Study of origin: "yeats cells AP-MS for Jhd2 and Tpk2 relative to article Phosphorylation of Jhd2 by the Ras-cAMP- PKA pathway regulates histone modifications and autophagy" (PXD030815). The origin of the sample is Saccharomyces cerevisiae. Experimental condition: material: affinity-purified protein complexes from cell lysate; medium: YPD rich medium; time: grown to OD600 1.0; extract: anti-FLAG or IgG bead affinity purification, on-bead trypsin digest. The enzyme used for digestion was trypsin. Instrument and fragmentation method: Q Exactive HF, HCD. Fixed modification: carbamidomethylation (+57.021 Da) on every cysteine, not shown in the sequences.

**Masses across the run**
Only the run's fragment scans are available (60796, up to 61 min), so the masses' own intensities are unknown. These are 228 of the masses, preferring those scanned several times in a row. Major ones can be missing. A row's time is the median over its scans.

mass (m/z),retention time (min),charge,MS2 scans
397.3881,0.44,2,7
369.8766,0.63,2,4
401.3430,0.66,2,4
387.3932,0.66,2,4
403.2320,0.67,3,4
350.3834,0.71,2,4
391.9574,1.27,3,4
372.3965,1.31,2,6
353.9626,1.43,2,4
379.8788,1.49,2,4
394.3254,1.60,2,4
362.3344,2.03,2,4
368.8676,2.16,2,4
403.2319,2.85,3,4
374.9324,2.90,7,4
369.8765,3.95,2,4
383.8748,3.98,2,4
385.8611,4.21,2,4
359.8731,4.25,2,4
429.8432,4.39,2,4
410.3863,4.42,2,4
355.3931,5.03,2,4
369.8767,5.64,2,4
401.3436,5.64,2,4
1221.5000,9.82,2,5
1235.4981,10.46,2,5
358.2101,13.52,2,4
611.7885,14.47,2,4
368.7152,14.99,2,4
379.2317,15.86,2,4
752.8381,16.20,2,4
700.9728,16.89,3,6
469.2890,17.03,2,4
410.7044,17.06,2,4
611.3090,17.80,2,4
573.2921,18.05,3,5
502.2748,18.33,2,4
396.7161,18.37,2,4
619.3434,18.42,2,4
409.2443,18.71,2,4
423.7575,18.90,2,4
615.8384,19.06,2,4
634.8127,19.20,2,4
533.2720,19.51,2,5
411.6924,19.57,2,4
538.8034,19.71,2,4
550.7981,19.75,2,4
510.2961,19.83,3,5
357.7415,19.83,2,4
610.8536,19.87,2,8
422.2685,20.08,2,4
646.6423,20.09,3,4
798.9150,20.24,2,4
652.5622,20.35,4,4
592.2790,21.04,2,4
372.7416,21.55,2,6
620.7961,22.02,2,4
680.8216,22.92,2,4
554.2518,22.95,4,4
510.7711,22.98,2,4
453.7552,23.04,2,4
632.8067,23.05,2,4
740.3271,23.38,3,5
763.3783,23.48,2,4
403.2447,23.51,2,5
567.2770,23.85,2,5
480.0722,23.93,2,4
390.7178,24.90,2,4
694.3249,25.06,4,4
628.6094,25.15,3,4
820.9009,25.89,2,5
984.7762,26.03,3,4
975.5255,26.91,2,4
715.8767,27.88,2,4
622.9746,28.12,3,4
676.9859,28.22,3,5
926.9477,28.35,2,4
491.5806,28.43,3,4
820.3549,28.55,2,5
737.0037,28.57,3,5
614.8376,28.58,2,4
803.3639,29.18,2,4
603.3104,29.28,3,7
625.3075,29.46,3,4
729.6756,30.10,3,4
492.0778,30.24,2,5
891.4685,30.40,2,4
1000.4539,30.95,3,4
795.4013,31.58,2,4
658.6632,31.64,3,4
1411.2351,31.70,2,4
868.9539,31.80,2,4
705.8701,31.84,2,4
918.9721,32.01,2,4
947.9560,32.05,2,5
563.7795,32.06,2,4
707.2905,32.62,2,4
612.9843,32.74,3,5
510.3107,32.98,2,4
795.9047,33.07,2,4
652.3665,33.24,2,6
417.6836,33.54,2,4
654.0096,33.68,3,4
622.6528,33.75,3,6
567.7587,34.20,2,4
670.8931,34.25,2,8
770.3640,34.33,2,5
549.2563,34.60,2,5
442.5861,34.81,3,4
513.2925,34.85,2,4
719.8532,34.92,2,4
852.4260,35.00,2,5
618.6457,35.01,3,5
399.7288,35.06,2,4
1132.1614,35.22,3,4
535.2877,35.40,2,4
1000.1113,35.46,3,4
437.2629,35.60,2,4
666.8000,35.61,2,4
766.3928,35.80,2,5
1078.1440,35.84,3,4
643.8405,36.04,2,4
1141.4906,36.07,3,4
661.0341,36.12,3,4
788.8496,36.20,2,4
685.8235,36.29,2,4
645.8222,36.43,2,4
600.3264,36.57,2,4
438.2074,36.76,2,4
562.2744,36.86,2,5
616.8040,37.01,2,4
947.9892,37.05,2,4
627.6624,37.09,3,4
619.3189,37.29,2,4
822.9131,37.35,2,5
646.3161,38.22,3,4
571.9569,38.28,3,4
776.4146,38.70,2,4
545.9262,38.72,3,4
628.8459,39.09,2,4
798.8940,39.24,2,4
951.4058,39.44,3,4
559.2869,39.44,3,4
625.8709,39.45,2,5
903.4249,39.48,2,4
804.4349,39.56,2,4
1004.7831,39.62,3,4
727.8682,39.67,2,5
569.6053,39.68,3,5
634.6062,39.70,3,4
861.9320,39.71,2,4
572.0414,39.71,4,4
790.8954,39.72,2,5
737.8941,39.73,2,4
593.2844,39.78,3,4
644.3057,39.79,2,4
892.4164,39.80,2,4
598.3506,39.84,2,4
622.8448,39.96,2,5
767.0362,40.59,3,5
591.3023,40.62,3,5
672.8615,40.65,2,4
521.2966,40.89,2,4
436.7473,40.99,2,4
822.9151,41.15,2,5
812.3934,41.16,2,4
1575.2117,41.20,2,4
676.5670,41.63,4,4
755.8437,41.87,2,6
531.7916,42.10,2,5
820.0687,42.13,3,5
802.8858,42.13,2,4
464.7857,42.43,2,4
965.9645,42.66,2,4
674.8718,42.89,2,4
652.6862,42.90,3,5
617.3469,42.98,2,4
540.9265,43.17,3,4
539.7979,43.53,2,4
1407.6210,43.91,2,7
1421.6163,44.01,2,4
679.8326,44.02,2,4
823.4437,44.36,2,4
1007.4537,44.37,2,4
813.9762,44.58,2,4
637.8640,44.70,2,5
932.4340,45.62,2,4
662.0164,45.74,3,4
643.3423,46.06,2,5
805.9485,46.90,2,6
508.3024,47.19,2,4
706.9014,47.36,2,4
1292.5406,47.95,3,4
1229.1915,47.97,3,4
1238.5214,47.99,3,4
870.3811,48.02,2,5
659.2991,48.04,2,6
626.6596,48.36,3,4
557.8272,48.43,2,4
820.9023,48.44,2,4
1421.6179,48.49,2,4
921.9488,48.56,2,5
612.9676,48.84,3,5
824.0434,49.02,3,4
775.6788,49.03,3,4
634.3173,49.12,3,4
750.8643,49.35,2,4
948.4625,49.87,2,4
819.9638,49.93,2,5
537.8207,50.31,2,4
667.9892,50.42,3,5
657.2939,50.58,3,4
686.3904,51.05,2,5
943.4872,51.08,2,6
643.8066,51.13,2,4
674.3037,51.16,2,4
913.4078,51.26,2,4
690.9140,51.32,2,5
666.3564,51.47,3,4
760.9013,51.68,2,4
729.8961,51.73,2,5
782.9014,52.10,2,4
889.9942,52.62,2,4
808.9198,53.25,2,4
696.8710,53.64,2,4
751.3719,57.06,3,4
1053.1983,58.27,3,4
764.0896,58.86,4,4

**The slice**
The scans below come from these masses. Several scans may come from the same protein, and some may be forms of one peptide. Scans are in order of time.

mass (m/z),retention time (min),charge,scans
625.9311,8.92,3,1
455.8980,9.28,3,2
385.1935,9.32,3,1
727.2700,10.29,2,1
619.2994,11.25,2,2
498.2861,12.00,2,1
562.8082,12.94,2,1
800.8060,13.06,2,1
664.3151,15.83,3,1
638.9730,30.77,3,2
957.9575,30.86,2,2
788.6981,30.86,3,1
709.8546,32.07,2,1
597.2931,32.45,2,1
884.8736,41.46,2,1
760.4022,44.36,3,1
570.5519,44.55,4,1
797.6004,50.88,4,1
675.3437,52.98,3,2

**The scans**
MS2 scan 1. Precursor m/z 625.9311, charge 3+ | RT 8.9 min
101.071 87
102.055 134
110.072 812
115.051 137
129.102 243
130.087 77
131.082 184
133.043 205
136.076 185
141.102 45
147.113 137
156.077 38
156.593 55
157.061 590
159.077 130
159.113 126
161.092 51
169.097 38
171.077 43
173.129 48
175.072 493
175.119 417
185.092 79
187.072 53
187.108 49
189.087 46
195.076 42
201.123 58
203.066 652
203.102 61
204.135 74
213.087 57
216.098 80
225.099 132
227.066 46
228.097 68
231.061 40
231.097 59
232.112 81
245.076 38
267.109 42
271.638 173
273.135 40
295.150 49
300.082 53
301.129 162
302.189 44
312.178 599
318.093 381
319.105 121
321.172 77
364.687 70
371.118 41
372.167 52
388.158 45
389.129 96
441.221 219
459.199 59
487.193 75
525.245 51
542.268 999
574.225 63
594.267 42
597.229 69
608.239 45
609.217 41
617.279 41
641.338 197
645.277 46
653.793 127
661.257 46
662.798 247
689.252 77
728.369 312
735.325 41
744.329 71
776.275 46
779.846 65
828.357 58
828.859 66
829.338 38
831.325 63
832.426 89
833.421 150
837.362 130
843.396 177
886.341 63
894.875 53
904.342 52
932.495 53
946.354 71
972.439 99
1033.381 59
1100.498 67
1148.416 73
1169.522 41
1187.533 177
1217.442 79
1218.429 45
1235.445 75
Peptide: SDDAYHSQEDSVTEHR 99%
From: Phosphomevalonate kinase (ERG8, P24521)
Peaks accounted for: imm(Q) 101.071; imm(E) 102.055; imm(H) 110.072; imm(Y) 136.076; y2^2+ 156.593; int DA-CO 159.077; int SV-CO 159.113; int SV-H2O 169.097; int VT-CO 173.129; a2 175.072; y1 175.119; int DA 187.072; int SV 187.108; int VT 201.123; b2 203.066; int TE-CO 203.102; int TE-H2O 213.087; int SQ 216.098; int HS 225.099; int ED-H2O 227.066; int DD 231.061; int TE 231.097; int ED 245.076; int EH 267.109; y4^2+ 271.638; int YH-CO 273.135; y2-NH3 295.150; b3-H2O 300.082; int YH 301.129; y2 312.178; b3 318.093; y5^2+ 321.172; y6^2+ 364.687; b4-H2O 371.118; int AYH 372.167; b4 389.129; y3 441.221; int AYHS 459.199; int DAYH 487.193; y4-NH3 525.245; y4 542.268; y10^2+ 594.267; b11-H2O^2+ 609.217; y5 641.338; y11-H2O^2+ 653.793; a6 661.257; y11^2+ 662.798; b6 689.252; y6 728.369; y12-H2O^2+ 735.325; y12^2+ 744.329; y13^2+ 779.846; y14-H2O^2+ 828.357; y14-H2O^2+ isotope 828.859; y14^2+ 837.362; y7 843.396; b8-H2O 886.341; y15^2+ 894.875; b8 904.342; y8 972.439; b9 1033.381; y9 1100.498; b10 1148.416; y10-H2O 1169.522; y10 1187.533; b11-H2O 1217.442; b11-NH3 1218.429; b11 1235.445

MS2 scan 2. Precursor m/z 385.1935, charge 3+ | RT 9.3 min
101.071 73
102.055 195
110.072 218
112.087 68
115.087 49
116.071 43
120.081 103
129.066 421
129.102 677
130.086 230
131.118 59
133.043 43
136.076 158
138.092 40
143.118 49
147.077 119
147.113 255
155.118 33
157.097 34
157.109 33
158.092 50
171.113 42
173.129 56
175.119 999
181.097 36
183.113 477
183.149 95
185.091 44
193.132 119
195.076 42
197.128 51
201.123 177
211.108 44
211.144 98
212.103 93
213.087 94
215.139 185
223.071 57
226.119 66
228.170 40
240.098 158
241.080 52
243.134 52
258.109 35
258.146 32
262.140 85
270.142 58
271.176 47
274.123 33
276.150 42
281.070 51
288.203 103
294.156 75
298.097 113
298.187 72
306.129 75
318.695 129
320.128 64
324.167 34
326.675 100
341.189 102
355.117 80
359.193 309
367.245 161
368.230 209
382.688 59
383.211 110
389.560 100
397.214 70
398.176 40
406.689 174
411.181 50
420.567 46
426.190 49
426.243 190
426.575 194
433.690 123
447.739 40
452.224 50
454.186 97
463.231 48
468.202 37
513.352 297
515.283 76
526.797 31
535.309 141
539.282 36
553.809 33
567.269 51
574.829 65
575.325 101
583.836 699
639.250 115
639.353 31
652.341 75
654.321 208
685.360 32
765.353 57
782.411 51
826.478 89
Peptide: EVICHGVPDK 99%
From: Methionine aminopeptidase 1 (MAP1, Q01662)
Peaks accounted for: a1 102.055; imm(H) 110.072; y1-H2O 129.102; y1-NH3 130.086; imm(C(cam)) 133.043; y1 147.113; a2 201.123; b2-H2O 211.108; y5^2+ 258.146; y2 262.140; y6^2+ 326.675; y3 359.193; y7-NH3^2+ 398.176; y7^2+ 406.689; y8^2+ 463.231; y5 515.283; y6 652.341

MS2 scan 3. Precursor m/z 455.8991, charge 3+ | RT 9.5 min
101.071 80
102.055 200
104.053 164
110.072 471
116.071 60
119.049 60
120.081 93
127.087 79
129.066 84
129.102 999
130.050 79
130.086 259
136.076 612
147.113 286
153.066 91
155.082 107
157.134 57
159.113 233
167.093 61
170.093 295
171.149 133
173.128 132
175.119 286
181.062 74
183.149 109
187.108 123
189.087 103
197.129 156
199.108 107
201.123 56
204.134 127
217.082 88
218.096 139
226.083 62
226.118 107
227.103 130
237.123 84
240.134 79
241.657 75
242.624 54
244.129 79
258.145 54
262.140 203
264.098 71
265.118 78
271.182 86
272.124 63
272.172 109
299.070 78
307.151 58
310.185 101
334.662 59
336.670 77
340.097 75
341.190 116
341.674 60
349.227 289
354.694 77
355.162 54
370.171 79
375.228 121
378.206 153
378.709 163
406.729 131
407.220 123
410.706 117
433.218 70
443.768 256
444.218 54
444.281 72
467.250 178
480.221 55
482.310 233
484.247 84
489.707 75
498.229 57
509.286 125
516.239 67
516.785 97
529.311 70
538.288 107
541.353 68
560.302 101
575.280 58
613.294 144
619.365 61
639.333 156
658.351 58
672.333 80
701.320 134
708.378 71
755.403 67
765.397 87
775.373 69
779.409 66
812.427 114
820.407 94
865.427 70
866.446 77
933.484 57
Peptide: KEKDPETYLDK 99%
From: Phosphomevalonate kinase (ERG8, P24521)
Peaks accounted for: imm(E) 102.055; y1-H2O 129.102; y1-NH3 130.086; imm(Y) 136.076; y1 147.113; b2-H2O 240.134; b4-NH3^2+ 242.624; y2-H2O 244.129; b2 258.145; y2 262.140; y3 375.228; y7^2+ 433.218; y4 538.288; y5 639.333; y7 865.427

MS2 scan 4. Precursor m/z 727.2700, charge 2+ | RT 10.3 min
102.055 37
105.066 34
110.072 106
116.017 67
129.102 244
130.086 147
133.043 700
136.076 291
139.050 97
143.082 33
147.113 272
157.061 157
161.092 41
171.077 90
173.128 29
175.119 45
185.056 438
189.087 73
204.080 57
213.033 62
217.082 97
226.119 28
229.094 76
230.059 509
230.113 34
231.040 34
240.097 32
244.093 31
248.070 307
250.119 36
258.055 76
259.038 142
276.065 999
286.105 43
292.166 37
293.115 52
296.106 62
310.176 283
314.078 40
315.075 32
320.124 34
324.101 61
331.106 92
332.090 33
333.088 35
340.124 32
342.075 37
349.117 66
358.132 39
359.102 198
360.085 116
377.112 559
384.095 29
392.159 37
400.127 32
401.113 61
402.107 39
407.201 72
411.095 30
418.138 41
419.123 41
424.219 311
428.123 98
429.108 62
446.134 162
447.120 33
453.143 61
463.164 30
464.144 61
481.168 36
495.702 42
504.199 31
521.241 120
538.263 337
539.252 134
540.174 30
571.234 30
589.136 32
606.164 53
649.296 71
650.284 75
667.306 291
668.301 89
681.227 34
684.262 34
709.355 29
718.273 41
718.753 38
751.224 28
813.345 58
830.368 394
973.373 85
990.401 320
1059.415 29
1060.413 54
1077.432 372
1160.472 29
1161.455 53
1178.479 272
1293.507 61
Peptide: CDTSCYENNYK 99%
From: Methionine aminopeptidase 1 (MAP1, Q01662)
Peaks accounted for: imm(E) 102.055; y1-H2O 129.102; y1-NH3 130.086; a1 133.043; imm(Y) 136.076; y1 147.113; int TS-CO 161.092; int TS-H2O 171.077; int TS 189.087; int DT 217.082; int NN 229.094; int EN 244.093; a2 248.070; b2-H2O 258.055; b2 276.065; y2-H2O 292.166; int YE 293.115; int CY-CO 296.106; y2 310.176; int CY 324.101; a3 349.117; b3-H2O 359.102; b3 377.112; int NNY 392.159; y3 424.219; b4-H2O 446.134; int CYE 453.143; b4 464.144; y7^2+ 495.702; y4-NH3 521.241; y4 538.263; int SCYE 540.174; b5-H2O 606.164; y5-H2O 649.296; y5-NH3 650.284; y5 667.306; precursor-H2O^2+ 718.273; precursor-NH3^2+ 718.753; y6-NH3 813.345; y6 830.368; y7-NH3 973.373; y7 990.401; y8-H2O 1059.415; y8-NH3 1060.413; y8 1077.432; y9-H2O 1160.472; y9-NH3 1161.455; y9 1178.479; y10 1293.507

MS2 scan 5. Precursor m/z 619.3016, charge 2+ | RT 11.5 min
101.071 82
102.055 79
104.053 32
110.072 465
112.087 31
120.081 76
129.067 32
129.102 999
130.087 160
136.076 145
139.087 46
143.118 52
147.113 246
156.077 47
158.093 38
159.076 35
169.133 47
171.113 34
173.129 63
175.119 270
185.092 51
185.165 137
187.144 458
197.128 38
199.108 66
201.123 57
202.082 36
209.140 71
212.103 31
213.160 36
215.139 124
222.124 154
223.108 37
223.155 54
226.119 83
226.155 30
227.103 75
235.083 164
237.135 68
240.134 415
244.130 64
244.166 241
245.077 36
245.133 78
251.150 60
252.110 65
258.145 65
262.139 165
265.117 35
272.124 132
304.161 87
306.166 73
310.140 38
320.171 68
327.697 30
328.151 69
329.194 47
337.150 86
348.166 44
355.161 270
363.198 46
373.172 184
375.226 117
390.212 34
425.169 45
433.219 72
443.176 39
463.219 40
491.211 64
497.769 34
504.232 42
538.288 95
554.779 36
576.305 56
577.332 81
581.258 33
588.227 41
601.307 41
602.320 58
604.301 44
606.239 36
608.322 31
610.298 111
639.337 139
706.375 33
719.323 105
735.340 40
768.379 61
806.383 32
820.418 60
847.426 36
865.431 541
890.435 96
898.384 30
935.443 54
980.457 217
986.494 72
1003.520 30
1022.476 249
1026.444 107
Against scan 3, this peptide measures about 128.09 Da lighter. Shared peaks include scan 3's y1, y2, y3, y4, y5, y7 and y7^2+.
Peptide: EKDPETYLDK 99%
From: Phosphomevalonate kinase (ERG8, P24521)
Peaks accounted for: a1 102.055; y1-H2O 129.102; y1-NH3 130.087; imm(Y) 136.076; y1 147.113; b2-H2O 240.134; y2-H2O 244.130; b2 258.145; y2 262.139; int PET-H2O 310.140; y5^2+ 320.171; int PET 328.151; b3-H2O 355.161; b3 373.172; y3 375.226; y7^2+ 433.219; int DPET 443.176; int PETY 491.211; y4 538.288; y9^2+ 554.779; b5-H2O 581.258; int PETYL 604.301; precursor-H2O^2+ 610.298; y5 639.337; int PETYLD 719.323; y6 768.379; y7-H2O 847.426; y7 865.431; y8 980.457

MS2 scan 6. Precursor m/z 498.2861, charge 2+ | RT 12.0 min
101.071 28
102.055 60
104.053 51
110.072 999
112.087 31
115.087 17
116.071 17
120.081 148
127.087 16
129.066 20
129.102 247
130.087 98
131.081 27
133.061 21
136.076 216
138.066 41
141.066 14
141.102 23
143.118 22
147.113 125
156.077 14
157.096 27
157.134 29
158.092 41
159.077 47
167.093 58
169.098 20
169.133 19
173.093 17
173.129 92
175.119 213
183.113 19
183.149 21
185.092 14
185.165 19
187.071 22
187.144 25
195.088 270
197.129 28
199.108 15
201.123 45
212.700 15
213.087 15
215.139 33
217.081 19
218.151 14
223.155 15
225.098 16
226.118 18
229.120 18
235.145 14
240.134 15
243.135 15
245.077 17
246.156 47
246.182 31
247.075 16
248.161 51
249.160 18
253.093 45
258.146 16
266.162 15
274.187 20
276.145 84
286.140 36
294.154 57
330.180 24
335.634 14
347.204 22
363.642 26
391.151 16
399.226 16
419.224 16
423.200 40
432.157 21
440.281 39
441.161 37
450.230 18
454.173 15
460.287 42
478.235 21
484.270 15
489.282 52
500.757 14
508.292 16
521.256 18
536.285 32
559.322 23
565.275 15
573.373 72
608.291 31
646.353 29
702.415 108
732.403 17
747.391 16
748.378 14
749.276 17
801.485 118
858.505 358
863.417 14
Peptide: HGVEILTAR 99%
From: Methionine aminopeptidase 1 (MAP1, Q01662)
Peaks accounted for: imm(E) 102.055; imm(H) 110.072; imm(R-NH3) 112.087; int GV-CO 129.102; int GV 157.096; y1-NH3 158.092; a2 167.093; int TA 173.093; y1 175.119; int LT-CO 187.144; b2 195.088; int LT-H2O 197.129; int VE-CO 201.123; int LT 215.139; int VE 229.120; int EI 243.135; y2 246.156; a3 266.162; b3-H2O 276.145; int GVE 286.140; b3 294.154; y3-NH3 330.180; y3 347.204; int GVEI 399.226; b4 423.200; y4 460.287; precursor-H2O^2+ 489.282; a5 508.292; b5 536.285; y5 573.373; y6 702.415; b7-H2O 732.403; y7 801.485; y8 858.505

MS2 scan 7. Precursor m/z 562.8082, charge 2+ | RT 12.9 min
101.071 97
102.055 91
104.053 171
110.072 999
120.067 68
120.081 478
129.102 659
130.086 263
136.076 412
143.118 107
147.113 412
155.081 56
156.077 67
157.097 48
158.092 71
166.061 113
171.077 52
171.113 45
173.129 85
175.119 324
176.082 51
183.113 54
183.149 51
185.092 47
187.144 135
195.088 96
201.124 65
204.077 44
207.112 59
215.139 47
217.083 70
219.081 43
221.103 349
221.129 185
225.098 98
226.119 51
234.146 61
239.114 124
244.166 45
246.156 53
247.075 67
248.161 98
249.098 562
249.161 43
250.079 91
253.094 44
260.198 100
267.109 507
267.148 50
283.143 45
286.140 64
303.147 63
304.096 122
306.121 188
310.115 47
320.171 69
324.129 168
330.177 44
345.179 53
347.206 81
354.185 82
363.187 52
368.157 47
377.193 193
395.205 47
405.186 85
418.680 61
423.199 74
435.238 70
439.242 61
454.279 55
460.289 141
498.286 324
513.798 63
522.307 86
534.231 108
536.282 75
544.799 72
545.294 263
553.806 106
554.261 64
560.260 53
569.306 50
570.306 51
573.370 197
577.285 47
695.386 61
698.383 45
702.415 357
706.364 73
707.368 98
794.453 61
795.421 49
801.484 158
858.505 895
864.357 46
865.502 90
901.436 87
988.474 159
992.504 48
Compared with scan 6, this peptide measures about 129.04 Da heavier. Shared peaks include scan 6's y1, y2, y3, y4, y5, y6, y7 and y8. Moved by the same mass: scan 6's b2 to 324.129 (b3 here), b3 to 423.199 (b4 here).
Peptide: EHGVEILTAR 99%
From: Methionine aminopeptidase 1 (MAP1, Q01662)
Peaks accounted for: a1 102.055; imm(H) 110.072; int GV-CO 129.102; int GV 157.097; y1-NH3 158.092; y1 175.119; int LT-CO 187.144; int HG 195.088; int LT 215.139; a2 239.114; y2 246.156; b2-H2O 249.098; b2 267.109; int GVE 286.140; b3-H2O 306.121; b3 324.129; y3-NH3 330.177; y3 347.206; a4 395.205; b4-H2O 405.186; b4 423.199; y4 460.289; y9^2+ 498.286; b5-H2O 534.231; precursor-H2O^2+ 553.806; y5 573.370; y6 702.415; y7 801.484; y8 858.505

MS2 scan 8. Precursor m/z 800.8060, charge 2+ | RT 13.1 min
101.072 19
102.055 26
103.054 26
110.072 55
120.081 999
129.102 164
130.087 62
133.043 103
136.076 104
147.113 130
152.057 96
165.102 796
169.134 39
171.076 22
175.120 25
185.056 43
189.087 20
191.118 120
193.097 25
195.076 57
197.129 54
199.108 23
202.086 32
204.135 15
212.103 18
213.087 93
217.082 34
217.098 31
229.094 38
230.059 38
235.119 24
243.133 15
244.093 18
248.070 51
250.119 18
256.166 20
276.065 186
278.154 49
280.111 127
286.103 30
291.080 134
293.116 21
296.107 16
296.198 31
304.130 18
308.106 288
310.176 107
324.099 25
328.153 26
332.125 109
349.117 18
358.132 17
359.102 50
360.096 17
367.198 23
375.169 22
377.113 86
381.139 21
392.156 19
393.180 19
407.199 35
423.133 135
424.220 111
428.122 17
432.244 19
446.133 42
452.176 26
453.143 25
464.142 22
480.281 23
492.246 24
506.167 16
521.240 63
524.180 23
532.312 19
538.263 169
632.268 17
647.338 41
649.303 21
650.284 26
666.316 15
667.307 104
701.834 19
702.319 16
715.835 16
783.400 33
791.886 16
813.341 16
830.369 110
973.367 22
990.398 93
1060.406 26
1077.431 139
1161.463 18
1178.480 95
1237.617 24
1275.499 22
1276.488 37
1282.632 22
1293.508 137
Against scan 4, this peptide measures about 147.07 Da heavier. Recurring here: that scan's y3, y4, y5, y6, y7, y8, y9 and y10. Moved by the same mass: scan 4's b2 to 423.133 (b3 here), b3 to 524.180 (b4 here).
Peptide: FCDTSCYENNYK 99%
From: Methionine aminopeptidase 1 (MAP1, Q01662)
Peaks accounted for: imm(E) 102.055; imm(F) 120.081; y1-H2O 129.102; y1-NH3 130.087; imm(C(cam)) 133.043; imm(Y) 136.076; y1 147.113; int TS-H2O 171.076; int TS 189.087; int DT 217.082; int NN 229.094; int SC-H2O 230.059; int EN 244.093; int SC 248.070; int CD 276.065; a2 280.111; int YE 293.116; int CY-CO 296.107; b2 308.106; y2 310.176; int CY 324.099; int TSC 349.117; int CDT-H2O 359.102; int CDT 377.113; int NNY 392.156; b3 423.133; y3 424.220; int CYE 453.143; int CDTS 464.142; b4-H2O 506.167; y4-NH3 521.240; b4 524.180; y4 538.263; y5-NH3 650.284; y5 667.307; y6-NH3 813.341; y6 830.369; y7-NH3 973.367; y7 990.398; y8-NH3 1060.406; y8 1077.431; y9-NH3 1161.463; y9 1178.480; y10-H2O 1275.499; y10-NH3 1276.488; y10 1293.508

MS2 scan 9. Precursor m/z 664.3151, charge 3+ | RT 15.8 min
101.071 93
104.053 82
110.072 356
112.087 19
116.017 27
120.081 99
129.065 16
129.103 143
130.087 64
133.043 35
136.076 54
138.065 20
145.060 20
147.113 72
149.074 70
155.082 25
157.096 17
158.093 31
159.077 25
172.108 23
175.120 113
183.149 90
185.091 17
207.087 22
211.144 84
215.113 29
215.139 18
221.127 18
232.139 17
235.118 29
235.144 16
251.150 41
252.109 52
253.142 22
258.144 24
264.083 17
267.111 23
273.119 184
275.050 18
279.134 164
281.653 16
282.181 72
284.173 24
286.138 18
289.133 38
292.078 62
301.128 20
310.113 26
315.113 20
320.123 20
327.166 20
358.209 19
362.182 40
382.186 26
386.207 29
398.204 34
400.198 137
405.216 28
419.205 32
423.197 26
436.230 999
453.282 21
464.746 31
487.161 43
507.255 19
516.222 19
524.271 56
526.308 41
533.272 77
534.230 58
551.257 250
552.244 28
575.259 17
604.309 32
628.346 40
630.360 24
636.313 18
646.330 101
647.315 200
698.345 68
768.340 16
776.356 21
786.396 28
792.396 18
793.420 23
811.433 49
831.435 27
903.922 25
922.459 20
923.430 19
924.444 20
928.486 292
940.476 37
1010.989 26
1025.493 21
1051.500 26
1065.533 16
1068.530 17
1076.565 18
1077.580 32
Peptide: MCKPGTTFQELGDHIEK 99%
From: Methionine aminopeptidase 1 (MAP1, Q01662)
Peaks accounted for: imm(Q) 101.071; imm(M) 104.053; imm(H) 110.072; imm(F) 120.081; y1-H2O 129.103; y1-NH3 130.087; imm(C(cam)) 133.043; y1 147.113; y2-H2O 258.144; a2 264.083; b2 292.078; y4 526.308; y6 698.345; b7 776.356; y14^2+ 786.396; y7-H2O 793.420; y7 811.433; y8-H2O 922.459; b8 923.430; y8 940.476; y9-NH3 1051.500; y9 1068.530

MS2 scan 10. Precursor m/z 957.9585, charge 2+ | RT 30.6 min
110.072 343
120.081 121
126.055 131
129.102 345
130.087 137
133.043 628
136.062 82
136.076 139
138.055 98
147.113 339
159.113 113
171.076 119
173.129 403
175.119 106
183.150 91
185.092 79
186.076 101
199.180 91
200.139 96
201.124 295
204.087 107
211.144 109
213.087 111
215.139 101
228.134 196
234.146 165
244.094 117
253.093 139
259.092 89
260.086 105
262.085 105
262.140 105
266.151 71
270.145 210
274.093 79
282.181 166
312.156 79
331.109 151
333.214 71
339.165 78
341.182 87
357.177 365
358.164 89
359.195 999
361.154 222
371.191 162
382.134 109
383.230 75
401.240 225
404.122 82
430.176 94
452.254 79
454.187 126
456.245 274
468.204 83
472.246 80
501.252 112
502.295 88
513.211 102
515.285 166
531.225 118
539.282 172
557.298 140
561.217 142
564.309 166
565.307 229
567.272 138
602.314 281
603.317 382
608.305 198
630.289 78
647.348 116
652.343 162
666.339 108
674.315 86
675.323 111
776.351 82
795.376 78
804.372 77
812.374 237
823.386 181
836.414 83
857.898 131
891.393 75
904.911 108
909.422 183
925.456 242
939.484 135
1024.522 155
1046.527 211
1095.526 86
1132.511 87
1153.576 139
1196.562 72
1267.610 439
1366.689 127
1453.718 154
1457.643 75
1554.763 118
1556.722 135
Against scan 2, the neutral mass is about 761.34 Da heavier. Recurring here: that scan's y1, y2, y3, y5 and y6.
Peptide: SLCTSVNEVICHGVPDK 99%
From: Methionine aminopeptidase 1 (MAP1, Q01662)
Peaks accounted for: imm(H) 110.072; y1-H2O 129.102; y1-NH3 130.087; imm(C(cam)) 133.043; y1 147.113; a2 173.129; b2 201.124; y2 262.140; int VPD 312.156; y3-H2O 341.182; y3 359.195; b3 361.154; int CHGV 454.187; int NEVI 456.245; int ICHG 468.204; y5 515.285; b5-H2O 531.225; b6-H2O 630.289; y6 652.343; y12-NH3^2+ 675.323; y7 812.374; y15^2+ 857.898; b8 891.393; y8 925.456; y9 1024.522; y10 1153.576; y11 1267.610; y12 1366.689; y13 1453.718; b13 1457.643; y14 1554.763; b14 1556.722

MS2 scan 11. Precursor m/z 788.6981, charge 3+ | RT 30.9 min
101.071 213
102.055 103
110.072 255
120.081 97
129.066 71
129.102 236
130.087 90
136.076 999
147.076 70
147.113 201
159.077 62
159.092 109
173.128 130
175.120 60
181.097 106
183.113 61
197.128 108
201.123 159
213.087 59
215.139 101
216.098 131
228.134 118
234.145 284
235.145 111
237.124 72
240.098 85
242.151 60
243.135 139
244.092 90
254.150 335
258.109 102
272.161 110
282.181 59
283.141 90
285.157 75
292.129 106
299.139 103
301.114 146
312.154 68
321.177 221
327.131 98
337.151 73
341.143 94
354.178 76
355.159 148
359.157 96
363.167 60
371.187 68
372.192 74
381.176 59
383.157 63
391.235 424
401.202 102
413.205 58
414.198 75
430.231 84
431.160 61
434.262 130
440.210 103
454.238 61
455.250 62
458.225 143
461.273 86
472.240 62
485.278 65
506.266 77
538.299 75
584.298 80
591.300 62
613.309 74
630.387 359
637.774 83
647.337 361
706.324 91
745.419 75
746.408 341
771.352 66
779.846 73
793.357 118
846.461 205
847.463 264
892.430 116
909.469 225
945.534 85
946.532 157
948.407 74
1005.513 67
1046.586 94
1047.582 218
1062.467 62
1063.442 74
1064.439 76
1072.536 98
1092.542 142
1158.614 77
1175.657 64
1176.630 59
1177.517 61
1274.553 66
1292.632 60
Peptide: YQGYHADLNETYYVGENISK 99%
From: Methionine aminopeptidase 1 (MAP1, Q01662)
Peaks accounted for: imm(Q) 101.071; imm(E) 102.055; imm(H) 110.072; y1-H2O 129.102; y1-NH3 130.087; imm(Y) 136.076; y1 147.113; y2 234.145; b2 292.129; int GEN 301.114; int ADLN 414.198; int LNET 458.225; y4 461.273; b11-H2O^2+ 637.774; y6 647.337; y7 746.408; y8 909.469; b9 1062.467; y9 1072.536; b11-H2O 1274.553

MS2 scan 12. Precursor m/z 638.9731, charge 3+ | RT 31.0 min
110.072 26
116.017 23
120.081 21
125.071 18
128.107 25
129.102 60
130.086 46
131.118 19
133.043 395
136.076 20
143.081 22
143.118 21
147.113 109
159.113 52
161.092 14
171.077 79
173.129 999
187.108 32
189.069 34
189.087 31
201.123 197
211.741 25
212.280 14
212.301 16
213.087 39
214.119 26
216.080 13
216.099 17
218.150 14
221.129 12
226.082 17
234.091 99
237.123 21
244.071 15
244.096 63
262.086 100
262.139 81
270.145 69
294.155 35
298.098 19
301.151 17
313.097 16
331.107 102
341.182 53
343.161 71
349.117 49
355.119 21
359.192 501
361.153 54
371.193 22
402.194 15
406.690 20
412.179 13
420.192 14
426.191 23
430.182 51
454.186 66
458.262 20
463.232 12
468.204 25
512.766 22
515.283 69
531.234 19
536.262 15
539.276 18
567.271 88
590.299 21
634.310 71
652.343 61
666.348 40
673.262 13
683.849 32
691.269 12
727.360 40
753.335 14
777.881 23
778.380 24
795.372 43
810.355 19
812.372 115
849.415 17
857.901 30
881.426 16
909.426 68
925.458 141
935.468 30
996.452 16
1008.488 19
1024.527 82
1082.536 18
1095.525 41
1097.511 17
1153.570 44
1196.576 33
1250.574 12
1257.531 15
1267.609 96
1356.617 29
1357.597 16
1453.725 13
Same neutral mass as scan 10, at another charge and at about the same time. Shared peaks include scan 10's y5, y6, y7, y8, y9, y10, y11 and y15^2+.
Peptide: SLCTSVNEVICHGVPDK 99%
From: Methionine aminopeptidase 1 (MAP1, Q01662)
Peaks accounted for: imm(H) 110.072; y1-H2O 129.102; y1-NH3 130.086; imm(C(cam)) 133.043; y1 147.113; int SV-CO 159.113; int TS-CO 161.092; int TS-H2O 171.077; a2 173.129; int SV 187.108; int TS 189.087; b2 201.123; int PD 213.087; int VN 214.119; int CT-CO 234.091; int CT 262.086; y2 262.139; int HGV 294.155; int CH 298.098; int SVN 301.151; int CTS-H2O 331.107; y3-H2O 341.182; int VNE 343.161; int CTS 349.117; int CHG 355.119; y3 359.192; b3 361.153; y7^2+ 406.690; int CHGV 454.186; y4 458.262; y8^2+ 463.232; int ICHG 468.204; y9^2+ 512.766; y5 515.283; y11^2+ 634.310; y6 652.343; y12^2+ 683.849; y13^2+ 727.360; y14^2+ 777.881; y14^2+ isotope 778.380; y7 812.372; y15^2+ 857.901; y8 925.458; y9 1024.527; y10 1153.570; y11-NH3 1250.574; y11 1267.609

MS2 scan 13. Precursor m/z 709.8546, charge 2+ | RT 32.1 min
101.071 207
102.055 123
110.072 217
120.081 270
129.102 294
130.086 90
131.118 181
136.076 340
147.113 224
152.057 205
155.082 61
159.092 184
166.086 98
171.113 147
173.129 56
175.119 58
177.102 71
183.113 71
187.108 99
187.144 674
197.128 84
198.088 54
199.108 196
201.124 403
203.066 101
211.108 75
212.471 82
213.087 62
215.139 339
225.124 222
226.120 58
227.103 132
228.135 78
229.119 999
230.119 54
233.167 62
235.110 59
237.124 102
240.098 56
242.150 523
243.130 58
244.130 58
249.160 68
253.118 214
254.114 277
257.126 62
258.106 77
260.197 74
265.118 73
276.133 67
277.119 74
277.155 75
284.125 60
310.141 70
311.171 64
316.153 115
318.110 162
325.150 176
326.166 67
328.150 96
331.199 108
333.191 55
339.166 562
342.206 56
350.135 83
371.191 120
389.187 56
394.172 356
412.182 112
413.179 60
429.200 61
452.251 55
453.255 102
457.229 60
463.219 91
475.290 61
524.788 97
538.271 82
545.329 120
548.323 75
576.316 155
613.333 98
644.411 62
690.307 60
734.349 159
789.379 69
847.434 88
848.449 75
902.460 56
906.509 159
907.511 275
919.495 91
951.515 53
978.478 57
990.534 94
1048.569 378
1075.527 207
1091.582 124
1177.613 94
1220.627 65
Peptide: TIEPMINEGTWK 95%
From: Methionine aminopeptidase 1 (MAP1, Q01662)
Peaks accounted for: imm(E) 102.055; y1-H2O 129.102; y1-NH3 130.086; y1 147.113; imm(W) 159.092; a2 187.144; b2-H2O 197.128; b2 215.139; b3-H2O 326.166; y2 333.191; y9^2+ 538.271; y6 734.349; y7 847.434; y8 978.478; y9 1075.527

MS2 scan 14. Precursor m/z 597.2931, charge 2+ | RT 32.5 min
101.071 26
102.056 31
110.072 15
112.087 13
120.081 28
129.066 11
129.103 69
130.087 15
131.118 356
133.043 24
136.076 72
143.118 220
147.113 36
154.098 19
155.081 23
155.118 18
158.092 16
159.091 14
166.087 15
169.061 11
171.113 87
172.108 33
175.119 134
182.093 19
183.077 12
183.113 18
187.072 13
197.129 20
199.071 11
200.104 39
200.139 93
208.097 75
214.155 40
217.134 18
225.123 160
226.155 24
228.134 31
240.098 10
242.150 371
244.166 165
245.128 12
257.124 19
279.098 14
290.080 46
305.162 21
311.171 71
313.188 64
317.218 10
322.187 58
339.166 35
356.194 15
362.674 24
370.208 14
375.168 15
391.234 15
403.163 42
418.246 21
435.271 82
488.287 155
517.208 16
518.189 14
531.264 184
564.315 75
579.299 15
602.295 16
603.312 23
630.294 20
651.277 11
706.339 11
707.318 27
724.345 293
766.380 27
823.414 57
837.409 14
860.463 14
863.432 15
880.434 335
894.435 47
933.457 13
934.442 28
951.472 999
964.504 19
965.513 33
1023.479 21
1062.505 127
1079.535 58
Peptide: GLEGAYDPFPK 99%
From: Methionine aminopeptidase 1 (MAP1, Q01662)
Peaks accounted for: imm(E) 102.056; imm(F) 120.081; y1-H2O 129.103; y1-NH3 130.087; imm(Y) 136.076; a2 143.118; y1 147.113; b2 171.113; y2-H2O 226.155; y2 244.166; b4-H2O 339.166; y3 391.234; y4 488.287; y5 603.312; y6 766.380; y7 837.409; y8 894.435; y9 1023.479

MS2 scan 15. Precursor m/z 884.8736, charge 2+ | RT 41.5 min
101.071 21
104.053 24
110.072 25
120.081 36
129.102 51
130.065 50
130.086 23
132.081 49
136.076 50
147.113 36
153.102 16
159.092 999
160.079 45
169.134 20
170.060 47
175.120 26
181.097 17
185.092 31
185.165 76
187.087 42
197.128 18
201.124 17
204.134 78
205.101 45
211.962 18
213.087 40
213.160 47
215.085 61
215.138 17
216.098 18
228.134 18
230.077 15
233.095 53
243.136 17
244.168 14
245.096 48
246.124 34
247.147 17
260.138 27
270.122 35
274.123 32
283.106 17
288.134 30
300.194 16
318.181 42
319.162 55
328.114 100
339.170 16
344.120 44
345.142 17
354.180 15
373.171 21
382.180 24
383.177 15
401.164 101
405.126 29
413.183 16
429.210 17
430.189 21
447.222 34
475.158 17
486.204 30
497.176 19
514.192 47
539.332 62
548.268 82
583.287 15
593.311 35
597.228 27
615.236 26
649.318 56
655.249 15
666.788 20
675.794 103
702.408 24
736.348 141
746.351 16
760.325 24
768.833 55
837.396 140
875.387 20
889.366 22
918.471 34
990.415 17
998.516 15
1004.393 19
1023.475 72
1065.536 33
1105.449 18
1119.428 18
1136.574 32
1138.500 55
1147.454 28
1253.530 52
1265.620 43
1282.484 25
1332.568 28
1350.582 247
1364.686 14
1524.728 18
Peptide: MTWPDDWTSTTQDGK 99%
From: Methionine aminopeptidase 1 (MAP1, Q01662)
Peaks accounted for: imm(Q) 101.071; imm(M) 104.053; y1-H2O 129.102; y1-NH3 130.086; y1 147.113; imm(W) 159.092; int PD-CO 185.092; y2 204.134; a2 205.101; int PD 213.087; b2-H2O 215.085; b2 233.095; int TW-CO 260.138; int TW-H2O 270.122; int TW 288.134; y3 319.162; int PDD 328.114; int TQD 345.142; b3-H2O 401.164; y4-H2O 429.210; y4-NH3 430.189; y4 447.222; int WPDD 514.192; y5 548.268; y6 649.318; y12-H2O^2+ 666.788; y12^2+ 675.794; y7 736.348; y13-NH3^2+ 760.325; y13^2+ 768.833; y8 837.396; y9 1023.475; y10 1138.500; y11 1253.530; y12-H2O 1332.568; y12 1350.582

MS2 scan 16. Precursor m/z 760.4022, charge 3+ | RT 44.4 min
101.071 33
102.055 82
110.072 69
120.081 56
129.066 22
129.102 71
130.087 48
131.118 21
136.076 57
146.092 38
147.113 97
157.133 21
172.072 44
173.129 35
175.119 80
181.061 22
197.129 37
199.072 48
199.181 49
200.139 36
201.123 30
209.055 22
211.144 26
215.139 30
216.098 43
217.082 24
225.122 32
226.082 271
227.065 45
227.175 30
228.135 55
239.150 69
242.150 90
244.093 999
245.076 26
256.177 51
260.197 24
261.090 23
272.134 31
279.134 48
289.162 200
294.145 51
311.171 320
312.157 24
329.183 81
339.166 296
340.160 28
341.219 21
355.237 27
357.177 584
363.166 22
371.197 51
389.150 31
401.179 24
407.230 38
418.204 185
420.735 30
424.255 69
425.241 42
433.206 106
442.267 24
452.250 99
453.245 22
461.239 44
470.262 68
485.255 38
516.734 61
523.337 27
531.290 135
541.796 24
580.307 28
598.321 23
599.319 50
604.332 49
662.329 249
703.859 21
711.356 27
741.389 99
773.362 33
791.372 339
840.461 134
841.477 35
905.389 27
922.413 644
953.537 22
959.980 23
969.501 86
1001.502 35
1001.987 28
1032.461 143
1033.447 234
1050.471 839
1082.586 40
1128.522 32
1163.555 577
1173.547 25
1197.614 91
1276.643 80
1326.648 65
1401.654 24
Peptide: VRPGITTDELDEIVHNETIK 90%
From: Methionine aminopeptidase 1 (MAP1, Q01662)
Peaks accounted for: imm(E) 102.055; imm(H) 110.072; b2-NH3^2+ 120.081; y1-H2O 129.102; y1-NH3 130.087; y1 147.113; b2-NH3 239.150; b2 256.177; y2 260.197; y6^2+ 371.197; b8^2+ 420.735; b9^2+ 485.255; b5 523.337; b10^2+ 541.796; y5 604.332; y6 741.389; b8 840.461; y8 953.537; b17^2+ 959.980; b9 969.501; b18-H2O^2+ 1001.502; b18-NH3^2+ 1001.987; b10 1082.586; b11 1197.614; b12 1326.648

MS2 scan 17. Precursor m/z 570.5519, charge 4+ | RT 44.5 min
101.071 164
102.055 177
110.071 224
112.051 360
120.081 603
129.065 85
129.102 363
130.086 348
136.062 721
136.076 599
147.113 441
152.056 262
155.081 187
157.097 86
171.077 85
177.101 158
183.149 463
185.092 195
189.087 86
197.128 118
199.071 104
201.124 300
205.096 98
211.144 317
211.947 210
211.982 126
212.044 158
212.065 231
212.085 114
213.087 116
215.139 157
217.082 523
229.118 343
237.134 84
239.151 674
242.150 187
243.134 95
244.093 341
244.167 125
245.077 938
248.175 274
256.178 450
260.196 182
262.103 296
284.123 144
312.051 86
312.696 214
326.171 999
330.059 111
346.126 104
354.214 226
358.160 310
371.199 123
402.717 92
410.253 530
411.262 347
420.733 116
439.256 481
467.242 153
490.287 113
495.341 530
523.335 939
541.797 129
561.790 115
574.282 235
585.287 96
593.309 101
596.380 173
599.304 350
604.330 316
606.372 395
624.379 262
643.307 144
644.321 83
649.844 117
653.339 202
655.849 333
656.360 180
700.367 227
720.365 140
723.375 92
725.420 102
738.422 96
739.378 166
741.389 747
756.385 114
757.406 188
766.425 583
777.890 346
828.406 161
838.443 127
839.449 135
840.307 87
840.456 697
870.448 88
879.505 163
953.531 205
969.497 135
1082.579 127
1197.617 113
The same neutral mass as scan 16, in a different charge state and at about the same time. Recurring here: scan 16's b10^2+, b11, y1, y2, y5, y6, y6^2+ and y8.
Peptide: VRPGITTDELDEIVHNETIK 99%
From: Methionine aminopeptidase 1 (MAP1, Q01662)
Peaks accounted for: imm(E) 102.055; imm(H) 110.071; b2-NH3^2+ 120.081; y1-H2O 129.102; y1-NH3 130.086; y1 147.113; y4-NH3^2+ 237.134; b2-NH3 239.151; b2 256.178; y2 260.196; b6^2+ 312.696; int TDE 346.126; b7-H2O^2+ 354.214; int DEL 358.160; y6^2+ 371.199; b4 410.253; b8^2+ 420.733; y4 490.287; a5 495.341; b5 523.335; b10^2+ 541.797; int PGITTD 585.287; b11^2+ 599.304; y5 604.330; b6-H2O 606.372; b6 624.379; y11^2+ 655.849; b13^2+ 720.365; y6-H2O 723.375; b7 725.420; y6 741.389; y13^2+ 777.890; y14^2+ 828.406; b15^2+ 838.443; b8 840.456; y8 953.531; b9 969.497; b10 1082.579; b11 1197.617

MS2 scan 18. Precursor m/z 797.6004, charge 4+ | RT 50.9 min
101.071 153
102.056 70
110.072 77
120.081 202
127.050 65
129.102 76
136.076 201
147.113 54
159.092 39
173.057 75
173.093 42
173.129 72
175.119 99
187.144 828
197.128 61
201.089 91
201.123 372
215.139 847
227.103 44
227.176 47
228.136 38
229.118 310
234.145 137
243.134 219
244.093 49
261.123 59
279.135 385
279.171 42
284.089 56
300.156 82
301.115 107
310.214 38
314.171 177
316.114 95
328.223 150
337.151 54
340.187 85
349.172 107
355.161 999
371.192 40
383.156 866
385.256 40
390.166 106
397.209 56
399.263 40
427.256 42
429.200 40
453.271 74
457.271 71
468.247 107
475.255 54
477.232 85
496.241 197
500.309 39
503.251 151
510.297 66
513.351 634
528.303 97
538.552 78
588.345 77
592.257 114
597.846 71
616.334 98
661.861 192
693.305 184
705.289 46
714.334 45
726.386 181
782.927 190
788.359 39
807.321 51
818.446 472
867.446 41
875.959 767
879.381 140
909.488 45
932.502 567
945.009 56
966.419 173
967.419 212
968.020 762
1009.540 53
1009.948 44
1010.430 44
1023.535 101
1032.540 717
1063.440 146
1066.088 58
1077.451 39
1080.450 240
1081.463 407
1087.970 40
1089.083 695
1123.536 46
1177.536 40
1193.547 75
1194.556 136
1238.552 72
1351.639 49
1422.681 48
Peptide: not identified

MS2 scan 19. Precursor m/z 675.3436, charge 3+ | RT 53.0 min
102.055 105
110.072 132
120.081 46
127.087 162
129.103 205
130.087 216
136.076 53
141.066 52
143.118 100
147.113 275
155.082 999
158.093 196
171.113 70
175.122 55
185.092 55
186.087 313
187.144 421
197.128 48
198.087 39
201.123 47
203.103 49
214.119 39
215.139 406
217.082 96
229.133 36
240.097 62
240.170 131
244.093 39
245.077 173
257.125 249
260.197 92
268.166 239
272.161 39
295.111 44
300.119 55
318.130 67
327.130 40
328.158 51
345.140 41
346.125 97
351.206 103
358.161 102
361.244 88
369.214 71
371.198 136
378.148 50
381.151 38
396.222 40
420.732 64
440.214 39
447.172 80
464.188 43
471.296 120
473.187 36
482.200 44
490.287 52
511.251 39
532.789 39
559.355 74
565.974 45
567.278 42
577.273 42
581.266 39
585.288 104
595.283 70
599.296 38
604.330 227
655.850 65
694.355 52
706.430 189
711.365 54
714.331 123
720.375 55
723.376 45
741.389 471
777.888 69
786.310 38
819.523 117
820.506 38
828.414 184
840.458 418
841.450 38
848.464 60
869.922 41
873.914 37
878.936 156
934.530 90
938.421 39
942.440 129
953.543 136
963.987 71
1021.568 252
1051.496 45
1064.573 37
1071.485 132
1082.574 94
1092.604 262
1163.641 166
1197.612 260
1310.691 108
Compared with scan 17, this peptide measures about 255.17 Da lighter. Recurring here: that scan's y4, y5, y6, y6^2+, y8, y11^2+, y13^2+ and y14^2+. Moved by the same mass: that scan's b4 to 155.082 (b2 here), b5 to 268.166 (b3 here), b6 to 369.214 (b4 here), b8 to 585.288 (b6 here), b9 to 714.331 (b7 here).
Peptide: PGITTDELDEIVHNETIK 99%
From: Methionine aminopeptidase 1 (MAP1, Q01662)
Peaks accounted for: imm(E) 102.055; imm(H) 110.072; a2 127.087; y1-H2O 129.103; y1-NH3 130.087; int GI-CO 143.118; y1 147.113; b2 155.082; int GI 171.113; int TT-H2O 185.092; int IT-CO 187.144; int IT-H2O 197.128; int TT 203.103; int IT 215.139; int TD 217.082; a3 240.170; int NE 244.093; int DE 245.077; y2 260.197; b3 268.166; int GIT 272.161; int TTD-H2O 300.119; int TTD 318.130; int NET-H2O 327.130; int NET 345.140; int TDE 346.125; b4-H2O 351.206; int DEL 358.161; y3 361.244; b4 369.214; y6^2+ 371.198; int HNE 381.151; y7^2+ 420.732; int TTDE 447.172; int DELD 473.187; int HNET 482.200; y4 490.287; y9-H2O^2+ 532.789; b6-H2O 567.278; b6 585.288; y5 604.330; y11^2+ 655.850; y12-H2O^2+ 711.365; b7 714.331; y12^2+ 720.375; y6-H2O 723.376; y6 741.389; y13^2+ 777.888; y14^2+ 828.414; y7 840.458; y15-H2O^2+ 869.922; b16-H2O^2+ 873.914; y15^2+ 878.936; b9 942.440; y8 953.543; y17^2+ 963.987; y9-H2O 1064.573; b10 1071.485; y10 1197.612; y11 1310.691

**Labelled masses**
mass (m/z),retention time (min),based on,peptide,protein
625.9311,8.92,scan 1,SDDAYHSQEDSVTEHR,ERG8
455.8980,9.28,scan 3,KEKDPETYLDK,ERG8
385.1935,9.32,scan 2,EVICHGVPDK,MAP1
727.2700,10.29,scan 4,CDTSCYENNYK,MAP1
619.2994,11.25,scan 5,EKDPETYLDK,ERG8
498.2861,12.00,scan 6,HGVEILTAR,MAP1
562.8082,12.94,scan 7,EHGVEILTAR,MAP1
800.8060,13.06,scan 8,FCDTSCYENNYK,MAP1
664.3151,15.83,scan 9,MCKPGTTFQELGDHIEK,MAP1
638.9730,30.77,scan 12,SLCTSVNEVICHGVPDK,MAP1
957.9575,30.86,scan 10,SLCTSVNEVICHGVPDK,MAP1
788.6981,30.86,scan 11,YQGYHADLNETYYVGENISK,MAP1
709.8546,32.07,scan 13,TIEPMINEGTWK,MAP1
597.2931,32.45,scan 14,GLEGAYDPFPK,MAP1
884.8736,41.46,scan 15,MTWPDDWTSTTQDGK,MAP1
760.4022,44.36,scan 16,VRPGITTDELDEIVHNETIK,MAP1
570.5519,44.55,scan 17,VRPGITTDELDEIVHNETIK,MAP1
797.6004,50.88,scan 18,not assigned,-
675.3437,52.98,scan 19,PGITTDELDEIVHNETIK,MAP1

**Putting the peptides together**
- Scans 1, 3 and 5: 3 peptides of Phosphomevalonate kinase (ERG8, P24521). These scans cover residues 120-135 and 441-451 of its 451 residues.
- Scans 2, 4, 6, 7, 8, 9, 10, 11, 12, 13, 14, 15, 16, 17 and 19: 13 peptides of Methionine aminopeptidase 1 (MAP1, Q01662). These scans cover residues 49-60, 71-81, 156-175, 191-207, 224-243, 262-278, 325-336, 338-352 and 365-374 of its 387 residues.